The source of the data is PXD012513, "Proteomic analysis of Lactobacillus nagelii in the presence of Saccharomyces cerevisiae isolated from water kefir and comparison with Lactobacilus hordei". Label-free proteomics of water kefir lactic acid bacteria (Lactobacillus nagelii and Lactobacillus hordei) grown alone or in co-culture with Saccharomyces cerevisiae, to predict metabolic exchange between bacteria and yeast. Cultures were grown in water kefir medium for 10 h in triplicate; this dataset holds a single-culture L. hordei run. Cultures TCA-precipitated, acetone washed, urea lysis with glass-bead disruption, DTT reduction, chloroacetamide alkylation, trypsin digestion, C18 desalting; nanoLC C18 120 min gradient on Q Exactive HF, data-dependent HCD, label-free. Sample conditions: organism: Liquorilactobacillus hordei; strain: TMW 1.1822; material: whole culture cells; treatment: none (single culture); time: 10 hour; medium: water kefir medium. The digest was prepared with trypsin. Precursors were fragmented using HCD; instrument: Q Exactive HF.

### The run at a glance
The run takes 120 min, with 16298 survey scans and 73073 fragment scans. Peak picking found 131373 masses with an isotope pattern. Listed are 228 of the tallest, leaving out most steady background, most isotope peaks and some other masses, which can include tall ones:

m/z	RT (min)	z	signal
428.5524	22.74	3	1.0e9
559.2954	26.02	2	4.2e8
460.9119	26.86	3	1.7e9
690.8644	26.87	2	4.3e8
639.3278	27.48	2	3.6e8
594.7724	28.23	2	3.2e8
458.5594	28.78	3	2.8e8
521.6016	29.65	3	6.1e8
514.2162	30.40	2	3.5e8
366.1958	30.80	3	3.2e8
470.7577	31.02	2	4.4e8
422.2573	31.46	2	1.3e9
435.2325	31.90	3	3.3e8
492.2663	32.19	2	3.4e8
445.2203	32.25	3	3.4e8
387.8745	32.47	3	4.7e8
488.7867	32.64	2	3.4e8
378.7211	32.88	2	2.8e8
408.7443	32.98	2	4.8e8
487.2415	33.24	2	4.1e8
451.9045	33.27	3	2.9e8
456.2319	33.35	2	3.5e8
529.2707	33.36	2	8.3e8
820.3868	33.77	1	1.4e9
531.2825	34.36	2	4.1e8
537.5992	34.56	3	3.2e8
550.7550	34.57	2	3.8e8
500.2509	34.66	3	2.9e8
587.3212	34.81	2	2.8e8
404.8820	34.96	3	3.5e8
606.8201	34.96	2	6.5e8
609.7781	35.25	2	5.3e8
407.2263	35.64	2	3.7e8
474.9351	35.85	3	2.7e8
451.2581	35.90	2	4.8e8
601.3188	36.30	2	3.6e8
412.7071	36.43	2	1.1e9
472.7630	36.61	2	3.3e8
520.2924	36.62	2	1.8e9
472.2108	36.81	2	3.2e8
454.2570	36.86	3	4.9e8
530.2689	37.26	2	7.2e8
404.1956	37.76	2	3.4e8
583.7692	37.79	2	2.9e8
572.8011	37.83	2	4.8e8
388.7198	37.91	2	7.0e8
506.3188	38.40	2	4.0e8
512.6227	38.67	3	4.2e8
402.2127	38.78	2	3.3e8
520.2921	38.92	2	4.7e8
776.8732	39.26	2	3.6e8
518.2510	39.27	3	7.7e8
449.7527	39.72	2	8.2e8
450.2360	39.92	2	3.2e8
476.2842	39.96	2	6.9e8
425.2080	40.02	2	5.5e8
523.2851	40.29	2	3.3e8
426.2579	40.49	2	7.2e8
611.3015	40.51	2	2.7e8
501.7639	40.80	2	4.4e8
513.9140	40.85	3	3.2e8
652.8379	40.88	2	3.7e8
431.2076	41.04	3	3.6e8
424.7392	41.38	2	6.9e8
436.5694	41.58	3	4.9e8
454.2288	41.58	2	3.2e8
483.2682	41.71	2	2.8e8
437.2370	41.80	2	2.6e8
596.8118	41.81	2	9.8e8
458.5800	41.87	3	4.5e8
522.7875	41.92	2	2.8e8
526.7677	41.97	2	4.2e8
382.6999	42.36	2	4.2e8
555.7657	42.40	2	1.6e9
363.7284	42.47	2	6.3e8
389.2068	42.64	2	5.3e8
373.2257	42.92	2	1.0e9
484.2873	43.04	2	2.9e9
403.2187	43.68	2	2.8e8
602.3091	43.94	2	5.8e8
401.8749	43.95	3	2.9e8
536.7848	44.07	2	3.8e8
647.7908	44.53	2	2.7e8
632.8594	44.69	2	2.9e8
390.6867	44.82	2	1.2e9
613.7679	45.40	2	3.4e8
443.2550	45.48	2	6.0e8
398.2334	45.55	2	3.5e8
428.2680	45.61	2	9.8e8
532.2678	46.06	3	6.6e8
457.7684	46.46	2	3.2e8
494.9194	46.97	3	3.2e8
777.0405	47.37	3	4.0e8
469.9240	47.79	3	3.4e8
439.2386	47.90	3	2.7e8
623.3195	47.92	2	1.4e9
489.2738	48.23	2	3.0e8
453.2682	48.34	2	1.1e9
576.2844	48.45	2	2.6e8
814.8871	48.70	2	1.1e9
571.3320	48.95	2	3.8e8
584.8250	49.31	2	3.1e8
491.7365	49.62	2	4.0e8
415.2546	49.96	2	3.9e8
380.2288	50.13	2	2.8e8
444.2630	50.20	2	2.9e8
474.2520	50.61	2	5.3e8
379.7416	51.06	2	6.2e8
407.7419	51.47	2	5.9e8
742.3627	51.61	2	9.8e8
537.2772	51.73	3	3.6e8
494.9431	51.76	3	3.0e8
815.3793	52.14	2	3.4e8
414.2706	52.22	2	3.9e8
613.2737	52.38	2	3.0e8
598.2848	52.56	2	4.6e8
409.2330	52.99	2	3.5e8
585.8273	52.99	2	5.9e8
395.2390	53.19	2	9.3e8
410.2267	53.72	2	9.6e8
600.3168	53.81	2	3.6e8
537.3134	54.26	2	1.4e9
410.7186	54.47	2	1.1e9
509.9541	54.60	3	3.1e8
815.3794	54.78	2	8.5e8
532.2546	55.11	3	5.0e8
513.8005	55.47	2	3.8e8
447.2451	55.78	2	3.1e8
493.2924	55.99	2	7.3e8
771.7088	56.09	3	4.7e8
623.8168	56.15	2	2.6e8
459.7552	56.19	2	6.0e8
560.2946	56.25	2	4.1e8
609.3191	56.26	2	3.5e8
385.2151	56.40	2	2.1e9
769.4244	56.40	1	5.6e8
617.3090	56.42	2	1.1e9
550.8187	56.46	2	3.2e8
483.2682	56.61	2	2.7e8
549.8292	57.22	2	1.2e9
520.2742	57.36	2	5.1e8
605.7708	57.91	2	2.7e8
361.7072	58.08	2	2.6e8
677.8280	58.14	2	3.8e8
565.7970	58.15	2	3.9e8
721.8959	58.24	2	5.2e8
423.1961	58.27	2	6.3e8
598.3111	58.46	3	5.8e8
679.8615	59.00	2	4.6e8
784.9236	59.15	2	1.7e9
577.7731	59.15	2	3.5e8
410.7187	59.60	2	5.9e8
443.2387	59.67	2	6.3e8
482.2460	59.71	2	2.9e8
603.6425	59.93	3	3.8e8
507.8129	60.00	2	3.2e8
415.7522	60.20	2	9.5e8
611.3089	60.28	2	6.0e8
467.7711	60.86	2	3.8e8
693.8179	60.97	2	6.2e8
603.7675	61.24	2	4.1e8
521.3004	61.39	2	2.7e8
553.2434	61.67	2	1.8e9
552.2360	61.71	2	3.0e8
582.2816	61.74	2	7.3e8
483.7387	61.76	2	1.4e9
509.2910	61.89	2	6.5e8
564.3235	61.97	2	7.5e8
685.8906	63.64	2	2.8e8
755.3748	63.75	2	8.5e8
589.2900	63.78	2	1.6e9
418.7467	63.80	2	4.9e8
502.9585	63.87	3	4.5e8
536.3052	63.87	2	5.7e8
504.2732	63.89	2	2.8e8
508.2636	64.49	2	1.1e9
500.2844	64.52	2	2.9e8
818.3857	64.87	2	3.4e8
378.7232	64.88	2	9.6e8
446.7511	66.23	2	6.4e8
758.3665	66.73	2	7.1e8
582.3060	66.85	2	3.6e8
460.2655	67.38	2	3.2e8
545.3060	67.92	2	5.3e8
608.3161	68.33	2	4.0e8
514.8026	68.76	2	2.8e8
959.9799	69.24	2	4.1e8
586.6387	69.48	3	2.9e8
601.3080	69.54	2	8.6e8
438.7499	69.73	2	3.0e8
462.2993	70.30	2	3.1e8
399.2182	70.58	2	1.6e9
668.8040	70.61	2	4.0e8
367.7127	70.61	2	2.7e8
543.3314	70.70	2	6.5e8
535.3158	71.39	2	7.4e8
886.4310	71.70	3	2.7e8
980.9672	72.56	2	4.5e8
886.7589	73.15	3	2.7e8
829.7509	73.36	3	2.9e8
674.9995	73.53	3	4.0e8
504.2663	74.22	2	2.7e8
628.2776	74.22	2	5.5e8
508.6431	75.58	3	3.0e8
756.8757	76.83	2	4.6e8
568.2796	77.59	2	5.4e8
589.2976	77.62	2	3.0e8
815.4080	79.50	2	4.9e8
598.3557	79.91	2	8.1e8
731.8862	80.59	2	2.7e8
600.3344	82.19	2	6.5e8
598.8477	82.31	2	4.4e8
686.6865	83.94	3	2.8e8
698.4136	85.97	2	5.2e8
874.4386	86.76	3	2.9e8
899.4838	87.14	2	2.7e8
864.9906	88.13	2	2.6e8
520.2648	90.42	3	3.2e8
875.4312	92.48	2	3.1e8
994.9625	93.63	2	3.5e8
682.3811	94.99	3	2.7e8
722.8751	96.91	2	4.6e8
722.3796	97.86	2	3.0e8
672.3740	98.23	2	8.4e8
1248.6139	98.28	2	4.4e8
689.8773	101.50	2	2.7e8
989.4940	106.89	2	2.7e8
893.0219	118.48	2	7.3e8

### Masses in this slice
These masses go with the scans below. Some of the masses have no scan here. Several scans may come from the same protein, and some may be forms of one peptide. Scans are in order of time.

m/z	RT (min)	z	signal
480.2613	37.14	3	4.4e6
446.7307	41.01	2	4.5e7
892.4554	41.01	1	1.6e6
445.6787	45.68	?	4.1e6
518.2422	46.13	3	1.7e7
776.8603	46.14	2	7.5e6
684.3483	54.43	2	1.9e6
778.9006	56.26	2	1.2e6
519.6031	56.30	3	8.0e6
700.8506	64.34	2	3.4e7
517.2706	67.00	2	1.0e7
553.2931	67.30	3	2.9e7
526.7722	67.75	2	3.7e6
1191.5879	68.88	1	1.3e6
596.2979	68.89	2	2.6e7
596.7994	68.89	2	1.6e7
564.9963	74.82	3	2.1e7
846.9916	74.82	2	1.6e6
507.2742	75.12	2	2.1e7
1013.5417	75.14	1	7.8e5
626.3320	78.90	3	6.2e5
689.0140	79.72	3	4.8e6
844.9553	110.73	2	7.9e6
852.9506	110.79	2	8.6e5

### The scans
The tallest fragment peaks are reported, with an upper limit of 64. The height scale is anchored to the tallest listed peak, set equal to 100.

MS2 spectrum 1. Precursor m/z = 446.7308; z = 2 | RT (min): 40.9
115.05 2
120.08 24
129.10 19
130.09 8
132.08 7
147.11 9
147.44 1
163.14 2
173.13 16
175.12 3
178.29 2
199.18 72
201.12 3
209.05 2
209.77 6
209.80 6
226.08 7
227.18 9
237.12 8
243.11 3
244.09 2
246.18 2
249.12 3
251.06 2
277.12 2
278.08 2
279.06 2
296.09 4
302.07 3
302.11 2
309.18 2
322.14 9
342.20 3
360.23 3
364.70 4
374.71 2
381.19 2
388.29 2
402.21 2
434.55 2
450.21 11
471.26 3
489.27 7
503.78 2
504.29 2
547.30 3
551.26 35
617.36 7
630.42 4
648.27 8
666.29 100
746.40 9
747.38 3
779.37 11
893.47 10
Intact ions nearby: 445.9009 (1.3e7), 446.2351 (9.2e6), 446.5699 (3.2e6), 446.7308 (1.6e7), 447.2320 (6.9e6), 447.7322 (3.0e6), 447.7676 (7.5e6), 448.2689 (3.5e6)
Suggested sequence: LIDTGMSR
Probability: 0.99
Protein: Adenylosuccinate lyase (BSQ49_03460, A0A3S6QMZ9, Liquorilactobacillus hordei)
Matched peaks:
175.12 y1
199.18 a2
227.18 b2
342.20 b3
381.19 y7-H2O++
450.21 y4
551.26 y5
648.27 y6-H2O
666.29 y6
779.37 y7
Probably co-isolated: NQSIFEKENVK [z=3] - y1 147.11, b2 243.11, y2 246.18, y3 360.23, y4 489.27, y5 617.36, y6 746.40, y7 893.47

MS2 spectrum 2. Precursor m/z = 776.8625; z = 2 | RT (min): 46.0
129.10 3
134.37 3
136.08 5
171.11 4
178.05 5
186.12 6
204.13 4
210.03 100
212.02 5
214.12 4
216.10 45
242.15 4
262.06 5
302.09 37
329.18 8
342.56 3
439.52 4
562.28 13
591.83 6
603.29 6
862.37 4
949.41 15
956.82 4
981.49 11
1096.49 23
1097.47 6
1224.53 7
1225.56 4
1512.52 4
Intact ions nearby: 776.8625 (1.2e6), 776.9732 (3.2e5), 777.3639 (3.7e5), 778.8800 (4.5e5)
Suggested sequence: TNIQFSNADHSYR
Probability: 0.99
Protein: non-specific protein-tyrosine kinase (BSQ49_04380, A0A3S6QNL6, Liquorilactobacillus hordei)
Matched peaks:
136.08 Imm-Y
216.10 b2
329.18 b3
562.28 y4
862.37 y7
949.41 y8
1096.49 y9
1224.53 y10

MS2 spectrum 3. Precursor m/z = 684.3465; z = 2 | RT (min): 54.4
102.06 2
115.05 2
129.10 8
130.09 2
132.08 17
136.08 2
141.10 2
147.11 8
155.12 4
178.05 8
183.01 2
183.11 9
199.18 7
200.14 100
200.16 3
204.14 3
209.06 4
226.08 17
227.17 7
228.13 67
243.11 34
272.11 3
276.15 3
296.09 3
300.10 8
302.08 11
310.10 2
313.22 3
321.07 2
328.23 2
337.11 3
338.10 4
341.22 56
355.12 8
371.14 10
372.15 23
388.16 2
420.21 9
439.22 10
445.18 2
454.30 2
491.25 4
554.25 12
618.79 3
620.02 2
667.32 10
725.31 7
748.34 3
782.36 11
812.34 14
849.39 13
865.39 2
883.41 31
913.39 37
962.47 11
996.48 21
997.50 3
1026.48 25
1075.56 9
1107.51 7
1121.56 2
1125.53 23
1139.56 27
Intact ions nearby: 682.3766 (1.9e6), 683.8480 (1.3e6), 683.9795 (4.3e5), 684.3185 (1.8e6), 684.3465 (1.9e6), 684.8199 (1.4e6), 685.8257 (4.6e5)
Suggested sequence: NILLTSSM[Oxidation]ASEGK isolated at M+1
Probability: 0.99
Protein: non-specific protein-tyrosine kinase (BSQ49_04380, A0A3S6QNL6, Liquorilactobacillus hordei)
Matched peaks:
102.06 Imm-E
129.10 y1-H2O
130.09 y1-NH3
147.11 y1
199.18 internal-IL-CO
200.14 a2
204.14 y2
227.17 internal-IL
228.13 b2
313.22 a3
341.22 b3
420.21 y4
454.30 b4
491.25 y5
725.31 y7
748.34 y8-CH4SO
812.34 y8
849.39 y9-CH4SO
913.39 y9
1026.48 y10
1075.56 y11-CH4SO
1121.56 y11-H2O
1139.56 y11

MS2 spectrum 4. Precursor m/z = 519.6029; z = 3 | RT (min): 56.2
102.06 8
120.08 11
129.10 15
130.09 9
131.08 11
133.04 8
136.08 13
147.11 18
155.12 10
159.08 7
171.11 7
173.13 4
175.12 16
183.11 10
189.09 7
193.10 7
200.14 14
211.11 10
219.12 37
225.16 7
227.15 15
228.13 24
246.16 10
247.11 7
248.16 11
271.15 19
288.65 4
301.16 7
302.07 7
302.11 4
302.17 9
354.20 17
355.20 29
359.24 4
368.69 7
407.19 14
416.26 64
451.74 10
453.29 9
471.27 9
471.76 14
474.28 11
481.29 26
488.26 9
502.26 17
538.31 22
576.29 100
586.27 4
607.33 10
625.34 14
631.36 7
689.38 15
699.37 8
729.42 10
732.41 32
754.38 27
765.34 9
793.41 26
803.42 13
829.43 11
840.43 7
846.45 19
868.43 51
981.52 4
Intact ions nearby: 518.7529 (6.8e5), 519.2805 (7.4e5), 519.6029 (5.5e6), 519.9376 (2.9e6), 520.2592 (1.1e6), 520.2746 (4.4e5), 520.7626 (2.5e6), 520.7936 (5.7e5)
Suggested sequence: RNPIGSENIC[Carbamidomethyl]GLAR
Probability: 0.99
Protein: Adenylosuccinate lyase (BSQ49_03460, A0A3S6QMZ9, Liquorilactobacillus hordei)
Matched peaks:
102.06 Imm-E
133.04 Imm-C(cam)
171.11 internal-IG
175.12 y1
200.14 internal-NI-CO
228.13 internal-NI
246.16 y2
271.15 b2
288.65 y5++
359.24 y3
368.69 b7-H2O++
416.26 y4
453.29 a4
481.29 b4
538.31 b5
576.29 y5
607.33 b6-H2O
625.34 b6
689.38 y6
754.38 b7
803.42 y7
840.43 a8
868.43 b8
981.52 b9

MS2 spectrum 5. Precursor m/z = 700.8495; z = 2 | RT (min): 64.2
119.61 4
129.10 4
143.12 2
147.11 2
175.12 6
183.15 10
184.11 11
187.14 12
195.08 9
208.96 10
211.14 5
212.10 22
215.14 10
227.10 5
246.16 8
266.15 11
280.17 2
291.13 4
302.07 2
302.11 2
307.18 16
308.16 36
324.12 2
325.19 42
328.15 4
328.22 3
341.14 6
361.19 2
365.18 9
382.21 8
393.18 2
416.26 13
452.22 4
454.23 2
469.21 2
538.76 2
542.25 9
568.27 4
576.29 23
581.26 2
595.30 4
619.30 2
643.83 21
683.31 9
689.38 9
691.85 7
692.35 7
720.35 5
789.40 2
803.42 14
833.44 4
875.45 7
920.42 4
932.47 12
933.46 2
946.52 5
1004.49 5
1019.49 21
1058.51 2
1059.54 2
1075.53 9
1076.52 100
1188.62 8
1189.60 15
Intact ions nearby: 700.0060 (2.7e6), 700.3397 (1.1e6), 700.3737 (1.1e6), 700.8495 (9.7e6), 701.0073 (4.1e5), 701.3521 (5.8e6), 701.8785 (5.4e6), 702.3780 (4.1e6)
Compared with scan 4, this peptide measures about 156.10 Da lighter. The peaks in common include scan 4's y1, y2, y4, y5, y6 and y7. Shifted by that mass: that scan's b4 to 325.19 (b3 here), b5 to 382.21 (b4 here).
Suggested sequence: NPIGSENIC[Carbamidomethyl]GLAR
Probability: 0.99
Protein: Adenylosuccinate lyase (BSQ49_03460, A0A3S6QMZ9, Liquorilactobacillus hordei)
Matched peaks:
175.12 y1
183.15 internal-PI-CO
184.11 a2
195.08 b2-NH3
211.14 internal-PI
212.10 b2
246.16 y2
307.18 b3-H2O
308.16 b3-NH3
325.19 b3
365.18 b4-NH3
382.21 b4
416.26 y4
452.22 b5-NH3
538.76 y10++
576.29 y5
581.26 b6-NH3
595.30 y11++
643.83 y12++
689.38 y6
691.85 parent-H2O++
692.35 parent-H2O++ iso1
803.42 y7
932.47 y8
1019.49 y9
1058.51 y10-H2O
1076.52 y10
1189.60 y11

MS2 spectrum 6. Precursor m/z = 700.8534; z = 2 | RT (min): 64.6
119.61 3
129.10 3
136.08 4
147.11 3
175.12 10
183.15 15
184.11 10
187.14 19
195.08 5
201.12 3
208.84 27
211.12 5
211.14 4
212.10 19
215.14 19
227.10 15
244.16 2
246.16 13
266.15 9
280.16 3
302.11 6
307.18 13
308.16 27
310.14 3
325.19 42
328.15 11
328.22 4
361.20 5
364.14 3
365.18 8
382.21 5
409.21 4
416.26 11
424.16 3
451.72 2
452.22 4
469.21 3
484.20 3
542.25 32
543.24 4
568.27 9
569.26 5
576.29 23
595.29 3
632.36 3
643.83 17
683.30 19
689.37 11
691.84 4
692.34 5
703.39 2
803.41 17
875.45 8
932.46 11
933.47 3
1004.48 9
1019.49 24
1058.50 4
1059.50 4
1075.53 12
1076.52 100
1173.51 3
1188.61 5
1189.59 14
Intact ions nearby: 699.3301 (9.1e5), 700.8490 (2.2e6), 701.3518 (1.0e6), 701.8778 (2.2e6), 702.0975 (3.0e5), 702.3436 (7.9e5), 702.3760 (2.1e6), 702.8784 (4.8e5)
Same precursor as scan 5 and at about the same time. The peaks in common include scan 5's y5, y6, y7, y8, y9, y10, y11 and y12++.
Suggested sequence: NPIGSENIC[Carbamidomethyl]GLAR
Probability: 0.99
Protein: Adenylosuccinate lyase (BSQ49_03460, A0A3S6QMZ9, Liquorilactobacillus hordei)
Matched peaks:
175.12 y1
183.15 internal-PI-CO
184.11 a2
195.08 b2-NH3
211.14 internal-PI
212.10 b2
246.16 y2
307.18 b3-H2O
308.16 b3-NH3
325.19 b3
365.18 b4-NH3
382.21 b4
416.26 y4
576.29 y5
643.83 y12++
689.37 y6
691.84 parent-H2O++
692.34 parent-NH3++
803.41 y7
932.46 y8
1019.49 y9
1058.50 y10-H2O
1059.50 y10-H2O iso1
1076.52 y10
1189.59 y11

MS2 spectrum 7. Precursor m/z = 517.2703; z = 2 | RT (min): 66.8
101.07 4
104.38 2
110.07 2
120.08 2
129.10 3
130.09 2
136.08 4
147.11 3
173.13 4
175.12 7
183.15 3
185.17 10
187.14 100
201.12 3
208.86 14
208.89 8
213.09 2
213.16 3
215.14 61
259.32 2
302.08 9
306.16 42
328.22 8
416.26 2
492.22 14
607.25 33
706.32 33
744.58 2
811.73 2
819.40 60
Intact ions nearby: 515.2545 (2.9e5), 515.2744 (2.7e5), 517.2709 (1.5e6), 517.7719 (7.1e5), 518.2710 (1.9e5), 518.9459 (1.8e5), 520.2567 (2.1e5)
Suggested sequence: TLLVDADMR
Probability: 0.99
Protein: non-specific protein-tyrosine kinase (BSQ49_04380, A0A3S6QNL6, Liquorilactobacillus hordei)
Matched peaks:
175.12 y1
185.17 internal-LV-CO
187.14 a2
213.16 internal-LV
215.14 b2
306.16 y2
328.22 b3
492.22 y4
607.25 y5
706.32 y6
819.40 y7

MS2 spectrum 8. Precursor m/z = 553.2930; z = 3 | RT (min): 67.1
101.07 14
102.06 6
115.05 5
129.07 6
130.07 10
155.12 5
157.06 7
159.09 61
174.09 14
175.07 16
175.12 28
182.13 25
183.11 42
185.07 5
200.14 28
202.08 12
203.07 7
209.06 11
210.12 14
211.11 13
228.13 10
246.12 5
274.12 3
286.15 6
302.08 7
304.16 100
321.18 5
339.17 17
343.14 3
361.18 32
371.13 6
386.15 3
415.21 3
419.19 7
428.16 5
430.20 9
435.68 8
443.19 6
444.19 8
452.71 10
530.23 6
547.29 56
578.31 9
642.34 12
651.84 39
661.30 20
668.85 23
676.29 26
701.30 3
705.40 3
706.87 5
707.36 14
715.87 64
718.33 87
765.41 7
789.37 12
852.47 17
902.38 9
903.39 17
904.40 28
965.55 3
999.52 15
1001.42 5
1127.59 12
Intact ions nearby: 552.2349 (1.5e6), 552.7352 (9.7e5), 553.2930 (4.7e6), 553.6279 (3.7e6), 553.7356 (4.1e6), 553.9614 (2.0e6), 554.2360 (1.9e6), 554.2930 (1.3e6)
Suggested sequence: QVQFRPLLEQDER
Probability: 0.99
Protein: Adenylosuccinate lyase (BSQ49_03460, A0A3S6QMZ9, Liquorilactobacillus hordei)
Matched peaks:
101.07 a1
102.06 Imm-E
175.12 y1
200.14 a2
210.12 b2-H2O
211.11 b2-NH3
228.13 b2
286.15 y2-H2O
304.16 y2
321.18 b5-H2O++
339.17 b3-NH3
419.19 y3
530.23 y4-NH3
547.29 parent-H2O+++
578.31 y9++
642.34 b5-NH3
651.84 y10++
668.85 b11-H2O++
676.29 y5
706.87 y11-H2O++
707.36 y11-NH3++
715.87 y11++
765.41 y12++
789.37 y6
852.47 b7-NH3
965.55 b8-NH3
999.52 y8

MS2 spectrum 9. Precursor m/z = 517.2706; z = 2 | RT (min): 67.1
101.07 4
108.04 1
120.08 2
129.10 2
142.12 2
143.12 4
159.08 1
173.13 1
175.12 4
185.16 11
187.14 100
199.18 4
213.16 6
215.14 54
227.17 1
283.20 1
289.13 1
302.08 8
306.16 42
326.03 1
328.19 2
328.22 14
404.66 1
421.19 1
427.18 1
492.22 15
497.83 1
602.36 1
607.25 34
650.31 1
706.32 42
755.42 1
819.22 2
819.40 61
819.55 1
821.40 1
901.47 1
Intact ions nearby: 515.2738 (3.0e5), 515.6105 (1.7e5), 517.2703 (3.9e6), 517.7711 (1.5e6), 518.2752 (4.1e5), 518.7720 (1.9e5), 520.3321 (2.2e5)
Same precursor as scan 7 and at about the same time. The peaks in common include scan 7's b2, b3, y1, y2, y4, y5, y6 and y7.
Suggested sequence: TLLVDADMR
Probability: 0.99
Protein: non-specific protein-tyrosine kinase (BSQ49_04380, A0A3S6QNL6, Liquorilactobacillus hordei)
Matched peaks:
175.12 y1
185.16 internal-LV-CO
187.14 a2
199.18 internal-LL-CO
213.16 internal-LV
215.14 b2
227.17 internal-LL
289.13 y2-NH3
306.16 y2
328.19 internal-LVD
328.22 b3
421.19 y3
492.22 y4
607.25 y5
706.32 y6
819.40 y7

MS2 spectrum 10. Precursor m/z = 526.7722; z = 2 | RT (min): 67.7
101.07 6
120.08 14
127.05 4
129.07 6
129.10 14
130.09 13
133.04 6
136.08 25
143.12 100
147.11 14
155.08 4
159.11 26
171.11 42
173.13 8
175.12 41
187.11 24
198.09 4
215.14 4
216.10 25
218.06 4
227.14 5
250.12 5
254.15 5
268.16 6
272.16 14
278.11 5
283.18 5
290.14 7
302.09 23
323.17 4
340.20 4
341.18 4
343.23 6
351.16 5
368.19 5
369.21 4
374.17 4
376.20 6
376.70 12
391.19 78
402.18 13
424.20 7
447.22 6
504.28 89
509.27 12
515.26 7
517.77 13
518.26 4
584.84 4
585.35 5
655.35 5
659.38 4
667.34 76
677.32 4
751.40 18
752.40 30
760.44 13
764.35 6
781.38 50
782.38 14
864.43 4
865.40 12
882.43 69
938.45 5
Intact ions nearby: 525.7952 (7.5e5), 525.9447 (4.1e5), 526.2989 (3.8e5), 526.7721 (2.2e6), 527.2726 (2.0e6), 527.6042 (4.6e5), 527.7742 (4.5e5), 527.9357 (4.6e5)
Suggested sequence: GLTNYLTDR
Probability: 0.99
Protein: non-specific protein-tyrosine kinase (BSQ49_04380, A0A3S6QNL6, Liquorilactobacillus hordei)
Matched peaks:
136.08 Imm-Y
143.12 a2
171.11 b2
175.12 y1
198.09 internal-TN-H2O
215.14 internal-LT
216.10 internal-TN
250.12 internal-NY-CO
254.15 b3-H2O
272.16 b3
278.11 internal-NY
290.14 y2
368.19 b4-H2O
374.17 y3-NH3
391.19 y3
504.28 y4
517.77 parent-H2O++
518.26 parent-NH3++
667.34 y5
764.35 y6-NH3
781.38 y6
864.43 y7-H2O
865.40 y7-NH3
882.43 y7

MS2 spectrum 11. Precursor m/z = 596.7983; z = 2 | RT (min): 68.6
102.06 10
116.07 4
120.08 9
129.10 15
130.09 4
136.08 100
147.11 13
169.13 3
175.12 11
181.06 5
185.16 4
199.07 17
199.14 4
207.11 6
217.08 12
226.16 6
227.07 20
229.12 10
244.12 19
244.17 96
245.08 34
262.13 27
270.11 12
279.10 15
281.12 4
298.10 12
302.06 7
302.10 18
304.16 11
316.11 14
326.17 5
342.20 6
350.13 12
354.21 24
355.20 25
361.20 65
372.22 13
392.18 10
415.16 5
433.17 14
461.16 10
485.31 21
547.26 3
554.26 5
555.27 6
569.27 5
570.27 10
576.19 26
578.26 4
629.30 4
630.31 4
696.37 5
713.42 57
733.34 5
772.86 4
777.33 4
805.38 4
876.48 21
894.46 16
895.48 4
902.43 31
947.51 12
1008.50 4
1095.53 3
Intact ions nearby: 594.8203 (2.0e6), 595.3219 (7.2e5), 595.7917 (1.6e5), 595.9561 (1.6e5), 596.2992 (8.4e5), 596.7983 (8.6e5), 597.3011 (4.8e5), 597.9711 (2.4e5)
Suggested sequence: EDAYDLIQPK isolated at M+1
Probability: 0.99
Protein: Adenylosuccinate lyase (BSQ49_03460, A0A3S6QMZ9, Liquorilactobacillus hordei)
Matched peaks:
102.06 a1
129.10 y1-H2O
130.09 y1-NH3
136.08 Imm-Y
147.11 y1
217.08 a2
226.16 y2-H2O
227.07 b2-H2O
229.12 internal-DL
244.17 y2
245.08 b2
279.10 internal-YD
298.10 b3-H2O
316.11 b3
342.20 internal-DLI
350.13 internal-DAY
354.21 y3-H2O
355.20 y3-NH3
372.22 y3
392.18 internal-YDL
461.16 b4-H2O
485.31 y4
576.19 b5-H2O
713.42 y6
876.48 y7
947.51 y8

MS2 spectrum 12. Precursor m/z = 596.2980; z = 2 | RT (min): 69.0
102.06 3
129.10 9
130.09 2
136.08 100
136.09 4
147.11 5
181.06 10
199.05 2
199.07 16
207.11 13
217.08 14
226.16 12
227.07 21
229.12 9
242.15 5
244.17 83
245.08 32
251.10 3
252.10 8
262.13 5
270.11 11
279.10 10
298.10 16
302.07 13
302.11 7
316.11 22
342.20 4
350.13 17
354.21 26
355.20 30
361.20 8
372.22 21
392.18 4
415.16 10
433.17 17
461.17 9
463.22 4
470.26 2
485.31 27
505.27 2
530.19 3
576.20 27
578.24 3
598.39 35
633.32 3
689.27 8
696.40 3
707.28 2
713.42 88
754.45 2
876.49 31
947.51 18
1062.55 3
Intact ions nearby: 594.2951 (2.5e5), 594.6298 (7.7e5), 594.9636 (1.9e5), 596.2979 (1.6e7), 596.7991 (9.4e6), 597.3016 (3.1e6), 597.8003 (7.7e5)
Suggested sequence: EDAYDLIQPK
Probability: 0.99
Protein: Adenylosuccinate lyase (BSQ49_03460, A0A3S6QMZ9, Liquorilactobacillus hordei)
Matched peaks:
102.06 a1
129.10 y1-H2O
130.09 y1-NH3
136.08 Imm-Y
147.11 y1
217.08 a2
226.16 y2-H2O
227.07 b2-H2O
229.12 internal-DL
242.15 internal-IQ
244.17 y2
245.08 b2
251.10 internal-YD-CO
279.10 internal-YD
298.10 b3-H2O
316.11 b3
342.20 internal-DLI
350.13 internal-DAY
354.21 y3-H2O
355.20 y3-NH3
372.22 y3
392.18 internal-YDL
461.17 b4-H2O
463.22 internal-AYDL
470.26 internal-DLIQ
485.31 y4
505.27 internal-YDLI
576.20 b5-H2O
598.39 y5
689.27 b6-H2O
696.40 y6-NH3
707.28 b6
713.42 y6
876.49 y7
947.51 y8
1062.55 y9

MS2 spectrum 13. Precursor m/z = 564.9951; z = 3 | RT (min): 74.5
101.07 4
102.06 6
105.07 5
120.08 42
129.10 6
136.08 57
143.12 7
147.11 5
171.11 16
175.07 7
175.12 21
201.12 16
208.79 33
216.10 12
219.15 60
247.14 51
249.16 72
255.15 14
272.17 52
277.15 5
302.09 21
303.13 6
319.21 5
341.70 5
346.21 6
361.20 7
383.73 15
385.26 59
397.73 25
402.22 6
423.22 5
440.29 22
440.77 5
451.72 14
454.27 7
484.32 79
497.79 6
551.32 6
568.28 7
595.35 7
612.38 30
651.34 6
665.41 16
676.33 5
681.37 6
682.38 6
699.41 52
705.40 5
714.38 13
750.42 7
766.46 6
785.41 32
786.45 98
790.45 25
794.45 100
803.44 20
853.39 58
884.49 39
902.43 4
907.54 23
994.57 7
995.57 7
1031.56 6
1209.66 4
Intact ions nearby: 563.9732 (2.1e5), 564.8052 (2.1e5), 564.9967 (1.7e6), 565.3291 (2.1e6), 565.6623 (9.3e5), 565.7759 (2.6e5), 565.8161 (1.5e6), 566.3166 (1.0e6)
Suggested sequence: LGIRPQEISSQVLPR
Probability: 0.99
Protein: Adenylosuccinate lyase (BSQ49_03460, A0A3S6QMZ9, Liquorilactobacillus hordei)
Matched peaks:
101.07 Imm-Q
102.06 Imm-E
143.12 a2
171.11 b2
175.07 internal-SS
175.12 y1
201.12 internal-IS
216.10 internal-SQ
255.15 y2-NH3
272.17 y2
303.13 internal-SSQ
341.70 y6-NH3++
385.26 y3
397.73 b7++
454.27 b8++
484.32 y4
497.79 b9++
595.35 y5-NH3
612.38 y5
665.41 b6
699.41 y6
705.40 y12++
786.45 y7
790.45 y14++
794.45 b7
907.54 b8
994.57 b9
995.57 b9 iso1
1209.66 b11
Probably co-isolated: VFVAYAYVAK [z=2] - y1 147.11, b2 247.14, b3 346.21, y5 551.32, y6 714.38, y7 785.41, y8 884.49, y9 1031.56

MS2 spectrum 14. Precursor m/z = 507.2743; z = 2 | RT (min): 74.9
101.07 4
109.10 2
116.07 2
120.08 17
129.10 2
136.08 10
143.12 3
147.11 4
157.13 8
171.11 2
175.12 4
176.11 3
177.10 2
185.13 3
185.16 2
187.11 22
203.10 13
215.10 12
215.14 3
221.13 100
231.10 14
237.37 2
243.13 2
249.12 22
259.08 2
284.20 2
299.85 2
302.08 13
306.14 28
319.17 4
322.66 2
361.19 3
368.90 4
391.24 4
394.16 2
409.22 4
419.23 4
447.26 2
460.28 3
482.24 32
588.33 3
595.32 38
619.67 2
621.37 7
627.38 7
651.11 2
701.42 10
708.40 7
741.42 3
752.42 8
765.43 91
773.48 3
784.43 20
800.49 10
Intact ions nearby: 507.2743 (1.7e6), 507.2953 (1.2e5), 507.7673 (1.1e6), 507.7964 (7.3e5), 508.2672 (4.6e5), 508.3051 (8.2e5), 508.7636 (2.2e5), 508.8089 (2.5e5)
Suggested sequence: TFGLIYSGR
Probability: 0.99
Protein: Adenylosuccinate lyase (BSQ49_03460, A0A3S6QMZ9, Liquorilactobacillus hordei)
Matched peaks:
120.08 Imm-F
136.08 Imm-Y
143.12 internal-GL-CO
171.11 internal-GL
175.12 y1
221.13 a2
249.12 b2
284.20 internal-GLI
306.14 b3
319.17 y3
391.24 a4
419.23 b4
447.26 internal-GLIY
482.24 y4
595.32 y5
708.40 y6
765.43 y7

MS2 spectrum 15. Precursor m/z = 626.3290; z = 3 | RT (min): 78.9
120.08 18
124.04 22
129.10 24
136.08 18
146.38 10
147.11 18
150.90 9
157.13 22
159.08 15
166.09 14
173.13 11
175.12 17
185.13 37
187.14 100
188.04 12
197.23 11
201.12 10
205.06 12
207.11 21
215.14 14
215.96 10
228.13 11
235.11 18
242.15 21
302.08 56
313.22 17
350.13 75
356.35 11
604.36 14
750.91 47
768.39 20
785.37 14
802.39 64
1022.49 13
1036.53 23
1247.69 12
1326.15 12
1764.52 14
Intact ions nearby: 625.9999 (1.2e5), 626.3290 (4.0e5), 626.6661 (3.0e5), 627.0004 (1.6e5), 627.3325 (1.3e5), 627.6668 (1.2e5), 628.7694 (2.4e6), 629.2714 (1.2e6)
Suggested sequence: unassigned

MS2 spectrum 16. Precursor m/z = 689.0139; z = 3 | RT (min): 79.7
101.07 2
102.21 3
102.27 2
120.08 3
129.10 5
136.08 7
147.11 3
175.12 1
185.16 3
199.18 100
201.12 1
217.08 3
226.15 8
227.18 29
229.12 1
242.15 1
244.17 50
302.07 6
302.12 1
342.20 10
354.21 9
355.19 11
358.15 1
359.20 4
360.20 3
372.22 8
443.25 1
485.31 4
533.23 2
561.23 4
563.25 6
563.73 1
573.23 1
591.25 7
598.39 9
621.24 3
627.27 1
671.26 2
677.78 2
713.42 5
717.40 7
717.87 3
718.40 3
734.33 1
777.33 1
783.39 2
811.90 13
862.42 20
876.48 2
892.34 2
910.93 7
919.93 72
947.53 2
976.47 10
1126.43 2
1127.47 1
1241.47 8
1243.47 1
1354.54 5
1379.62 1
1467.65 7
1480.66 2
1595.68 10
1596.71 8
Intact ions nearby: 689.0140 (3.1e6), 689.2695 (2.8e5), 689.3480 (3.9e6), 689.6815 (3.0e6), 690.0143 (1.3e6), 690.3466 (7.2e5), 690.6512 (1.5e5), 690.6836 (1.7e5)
Against scan 12, this peptide measures about 873.44 Da heavier. Recurring here: scan 12's y1, y2, y3, y4, y5, y6, y7 and y8.
Suggested sequence: LIDTGMSREDAYDLIQPK
Probability: 0.99
Protein: Adenylosuccinate lyase (BSQ49_03460, A0A3S6QMZ9, Liquorilactobacillus hordei)
Matched peaks:
101.07 Imm-Q
129.10 y1-H2O
136.08 Imm-Y
147.11 y1
199.18 a2
201.12 internal-ID-CO
217.08 internal-DT
226.15 y2-H2O
227.18 b2
229.12 internal-ID
242.15 internal-IQ
244.17 y2
342.20 b3
354.21 y3-H2O
355.19 y3-NH3
372.22 y3
443.25 b4
485.31 y4
598.39 y5
713.42 y6
717.87 y12++
734.33 b13++
783.39 y13++
811.90 y14++
862.42 y15++
876.48 y7
910.93 y16-H2O++
919.93 y16++
947.53 y8
976.47 y17++
1467.65 b13

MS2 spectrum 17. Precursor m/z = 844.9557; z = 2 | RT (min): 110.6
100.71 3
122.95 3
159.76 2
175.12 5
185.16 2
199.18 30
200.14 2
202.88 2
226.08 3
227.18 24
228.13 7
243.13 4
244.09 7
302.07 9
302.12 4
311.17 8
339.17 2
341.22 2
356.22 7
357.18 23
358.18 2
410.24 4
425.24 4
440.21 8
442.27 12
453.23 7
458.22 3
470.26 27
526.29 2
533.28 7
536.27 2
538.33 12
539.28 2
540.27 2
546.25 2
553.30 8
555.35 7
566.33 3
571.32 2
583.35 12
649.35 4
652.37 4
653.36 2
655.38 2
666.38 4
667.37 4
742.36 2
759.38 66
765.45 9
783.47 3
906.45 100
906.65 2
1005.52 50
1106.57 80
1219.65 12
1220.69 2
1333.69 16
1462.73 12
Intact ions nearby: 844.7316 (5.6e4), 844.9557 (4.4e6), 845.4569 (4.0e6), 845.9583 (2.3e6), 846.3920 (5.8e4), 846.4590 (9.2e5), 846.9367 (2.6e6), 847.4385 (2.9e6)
Suggested sequence: ILENLTVFPENMLR
Probability: 0.99
Protein: Adenylosuccinate lyase (BSQ49_03460, A0A3S6QMZ9, Liquorilactobacillus hordei)
Matched peaks:
175.12 y1
199.18 a2
200.14 internal-NL-CO
226.08 internal-EN-H2O
227.18 b2
228.13 internal-NL
243.13 internal-LE
244.09 internal-EN
339.17 internal-LEN-H2O
356.22 b3
357.18 internal-LEN
442.27 a4
453.23 b4-NH3
458.22 internal-ENLT
470.26 b4
533.28 y4
555.35 a5
566.33 b5-NH3
583.35 b5
666.38 b6-H2O
667.37 b6-NH3
759.38 y6
765.45 b7-H2O
906.45 y7
1005.52 y8
1106.57 y9
1219.65 y10
1333.69 y11
1462.73 y12

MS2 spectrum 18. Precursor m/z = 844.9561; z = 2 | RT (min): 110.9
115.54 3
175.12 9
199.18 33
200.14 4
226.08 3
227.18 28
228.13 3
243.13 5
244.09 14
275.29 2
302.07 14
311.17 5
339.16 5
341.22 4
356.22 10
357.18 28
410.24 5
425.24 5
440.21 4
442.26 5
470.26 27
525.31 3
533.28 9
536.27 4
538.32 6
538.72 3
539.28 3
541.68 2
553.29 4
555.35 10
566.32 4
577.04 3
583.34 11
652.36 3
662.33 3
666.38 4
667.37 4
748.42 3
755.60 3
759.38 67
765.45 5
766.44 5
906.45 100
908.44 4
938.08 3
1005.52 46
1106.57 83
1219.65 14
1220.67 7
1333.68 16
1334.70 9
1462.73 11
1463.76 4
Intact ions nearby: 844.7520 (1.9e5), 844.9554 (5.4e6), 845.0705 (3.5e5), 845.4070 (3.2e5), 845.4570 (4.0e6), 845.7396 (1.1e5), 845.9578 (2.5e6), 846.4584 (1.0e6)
Same precursor as scan 17 and at about the same time. Shared peaks include that scan's y4, y6, y7, y8, y9, y10, y11 and y12.
Suggested sequence: ILENLTVFPENMLR
Probability: 0.99
Protein: Adenylosuccinate lyase (BSQ49_03460, A0A3S6QMZ9, Liquorilactobacillus hordei)
Matched peaks:
175.12 y1
199.18 a2
200.14 internal-NL-CO
226.08 internal-EN-H2O
227.18 b2
228.13 internal-NL
243.13 internal-LE
244.09 internal-EN
339.16 internal-LEN-H2O
356.22 b3
357.18 internal-LEN
442.26 a4
470.26 b4
533.28 y4
555.35 a5
566.32 b5-NH3
583.34 b5
662.33 y5
666.38 b6-H2O
667.37 b6-NH3
759.38 y6
765.45 b7-H2O
766.44 b7-NH3
906.45 y7
1005.52 y8
1106.57 y9
1219.65 y10
1333.68 y11
1462.73 y12

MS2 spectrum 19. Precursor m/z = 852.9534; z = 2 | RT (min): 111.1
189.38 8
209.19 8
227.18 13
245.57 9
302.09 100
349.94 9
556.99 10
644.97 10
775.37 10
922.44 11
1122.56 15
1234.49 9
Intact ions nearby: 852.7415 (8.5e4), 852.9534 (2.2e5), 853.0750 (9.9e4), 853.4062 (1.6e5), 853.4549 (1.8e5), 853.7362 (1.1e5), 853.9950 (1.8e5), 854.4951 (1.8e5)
Relative to scan 18, the neutral mass is about 15.99 Da heavier. Recurring here: scan 18's b2. Shifted by that mass: that scan's y6 to 775.37, y7 to 922.44, y9 to 1122.56.
Suggested sequence: ILENLTVFPENM[Oxidation]LR
Probability: 0.90
Protein: Adenylosuccinate lyase (BSQ49_03460, A0A3S6QMZ9, Liquorilactobacillus hordei)
Matched peaks:
227.18 b2
775.37 y6
922.44 y7
1122.56 y9

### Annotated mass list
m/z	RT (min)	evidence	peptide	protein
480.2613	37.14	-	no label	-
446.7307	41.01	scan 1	LIDTGMSR	Adenylosuccinate lyase (A0A3S6QMZ9)
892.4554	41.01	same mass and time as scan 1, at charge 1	LIDTGMSR	Adenylosuccinate lyase (A0A3S6QMZ9)
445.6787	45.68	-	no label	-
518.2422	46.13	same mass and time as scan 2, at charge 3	TNIQFSNADHSYR	non-specific protein-tyrosine kinase (A0A3S6QNL6)
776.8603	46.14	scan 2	TNIQFSNADHSYR	non-specific protein-tyrosine kinase (A0A3S6QNL6)
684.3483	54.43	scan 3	NILLTSSM[Oxidation]ASEGK isolated at M+1	non-specific protein-tyrosine kinase (A0A3S6QNL6)
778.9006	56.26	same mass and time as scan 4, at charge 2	RNPIGSENIC[Carbamidomethyl]GLAR	Adenylosuccinate lyase (A0A3S6QMZ9)
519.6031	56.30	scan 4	RNPIGSENIC[Carbamidomethyl]GLAR	Adenylosuccinate lyase (A0A3S6QMZ9)
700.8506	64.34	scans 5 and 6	NPIGSENIC[Carbamidomethyl]GLAR	Adenylosuccinate lyase (A0A3S6QMZ9)
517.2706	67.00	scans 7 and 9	TLLVDADMR	non-specific protein-tyrosine kinase (A0A3S6QNL6)
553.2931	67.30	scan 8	QVQFRPLLEQDER	Adenylosuccinate lyase (A0A3S6QMZ9)
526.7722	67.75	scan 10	GLTNYLTDR	non-specific protein-tyrosine kinase (A0A3S6QNL6)
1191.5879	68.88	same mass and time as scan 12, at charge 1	EDAYDLIQPK	Adenylosuccinate lyase (A0A3S6QMZ9)
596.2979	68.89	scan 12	EDAYDLIQPK	Adenylosuccinate lyase (A0A3S6QMZ9)
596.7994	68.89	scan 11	EDAYDLIQPK isolated at M+1	Adenylosuccinate lyase (A0A3S6QMZ9)
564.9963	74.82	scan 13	LGIRPQEISSQVLPR	Adenylosuccinate lyase (A0A3S6QMZ9)
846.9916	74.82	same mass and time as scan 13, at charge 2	LGIRPQEISSQVLPR	Adenylosuccinate lyase (A0A3S6QMZ9)
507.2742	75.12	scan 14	TFGLIYSGR	Adenylosuccinate lyase (A0A3S6QMZ9)
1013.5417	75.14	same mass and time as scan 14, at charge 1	TFGLIYSGR	Adenylosuccinate lyase (A0A3S6QMZ9)
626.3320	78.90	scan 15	no label	-
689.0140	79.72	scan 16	LIDTGMSREDAYDLIQPK	Adenylosuccinate lyase (A0A3S6QMZ9)
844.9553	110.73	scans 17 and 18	ILENLTVFPENMLR	Adenylosuccinate lyase (A0A3S6QMZ9)
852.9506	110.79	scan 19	ILENLTVFPENM[Oxidation]LR	Adenylosuccinate lyase (A0A3S6QMZ9)

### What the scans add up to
- Scans 1, 4, 5, 6, 8, 11, 12, 13, 14, 16, 17, 18 and 19: 9 peptides of Adenylosuccinate lyase (BSQ49_03460, A0A3S6QMZ9, Liquorilactobacillus hordei). These scans cover residues 202-216, 269-282, 330-343, 348-356, 361-378 and 386-398 of its 431 residues.
- Scans 2, 3, 7, 9 and 10: 4 peptides of non-specific protein-tyrosine kinase (BSQ49_04380, A0A3S6QNL6, Liquorilactobacillus hordei). These scans cover residues 44-69, 87-95 and 110-118 of its 251 residues.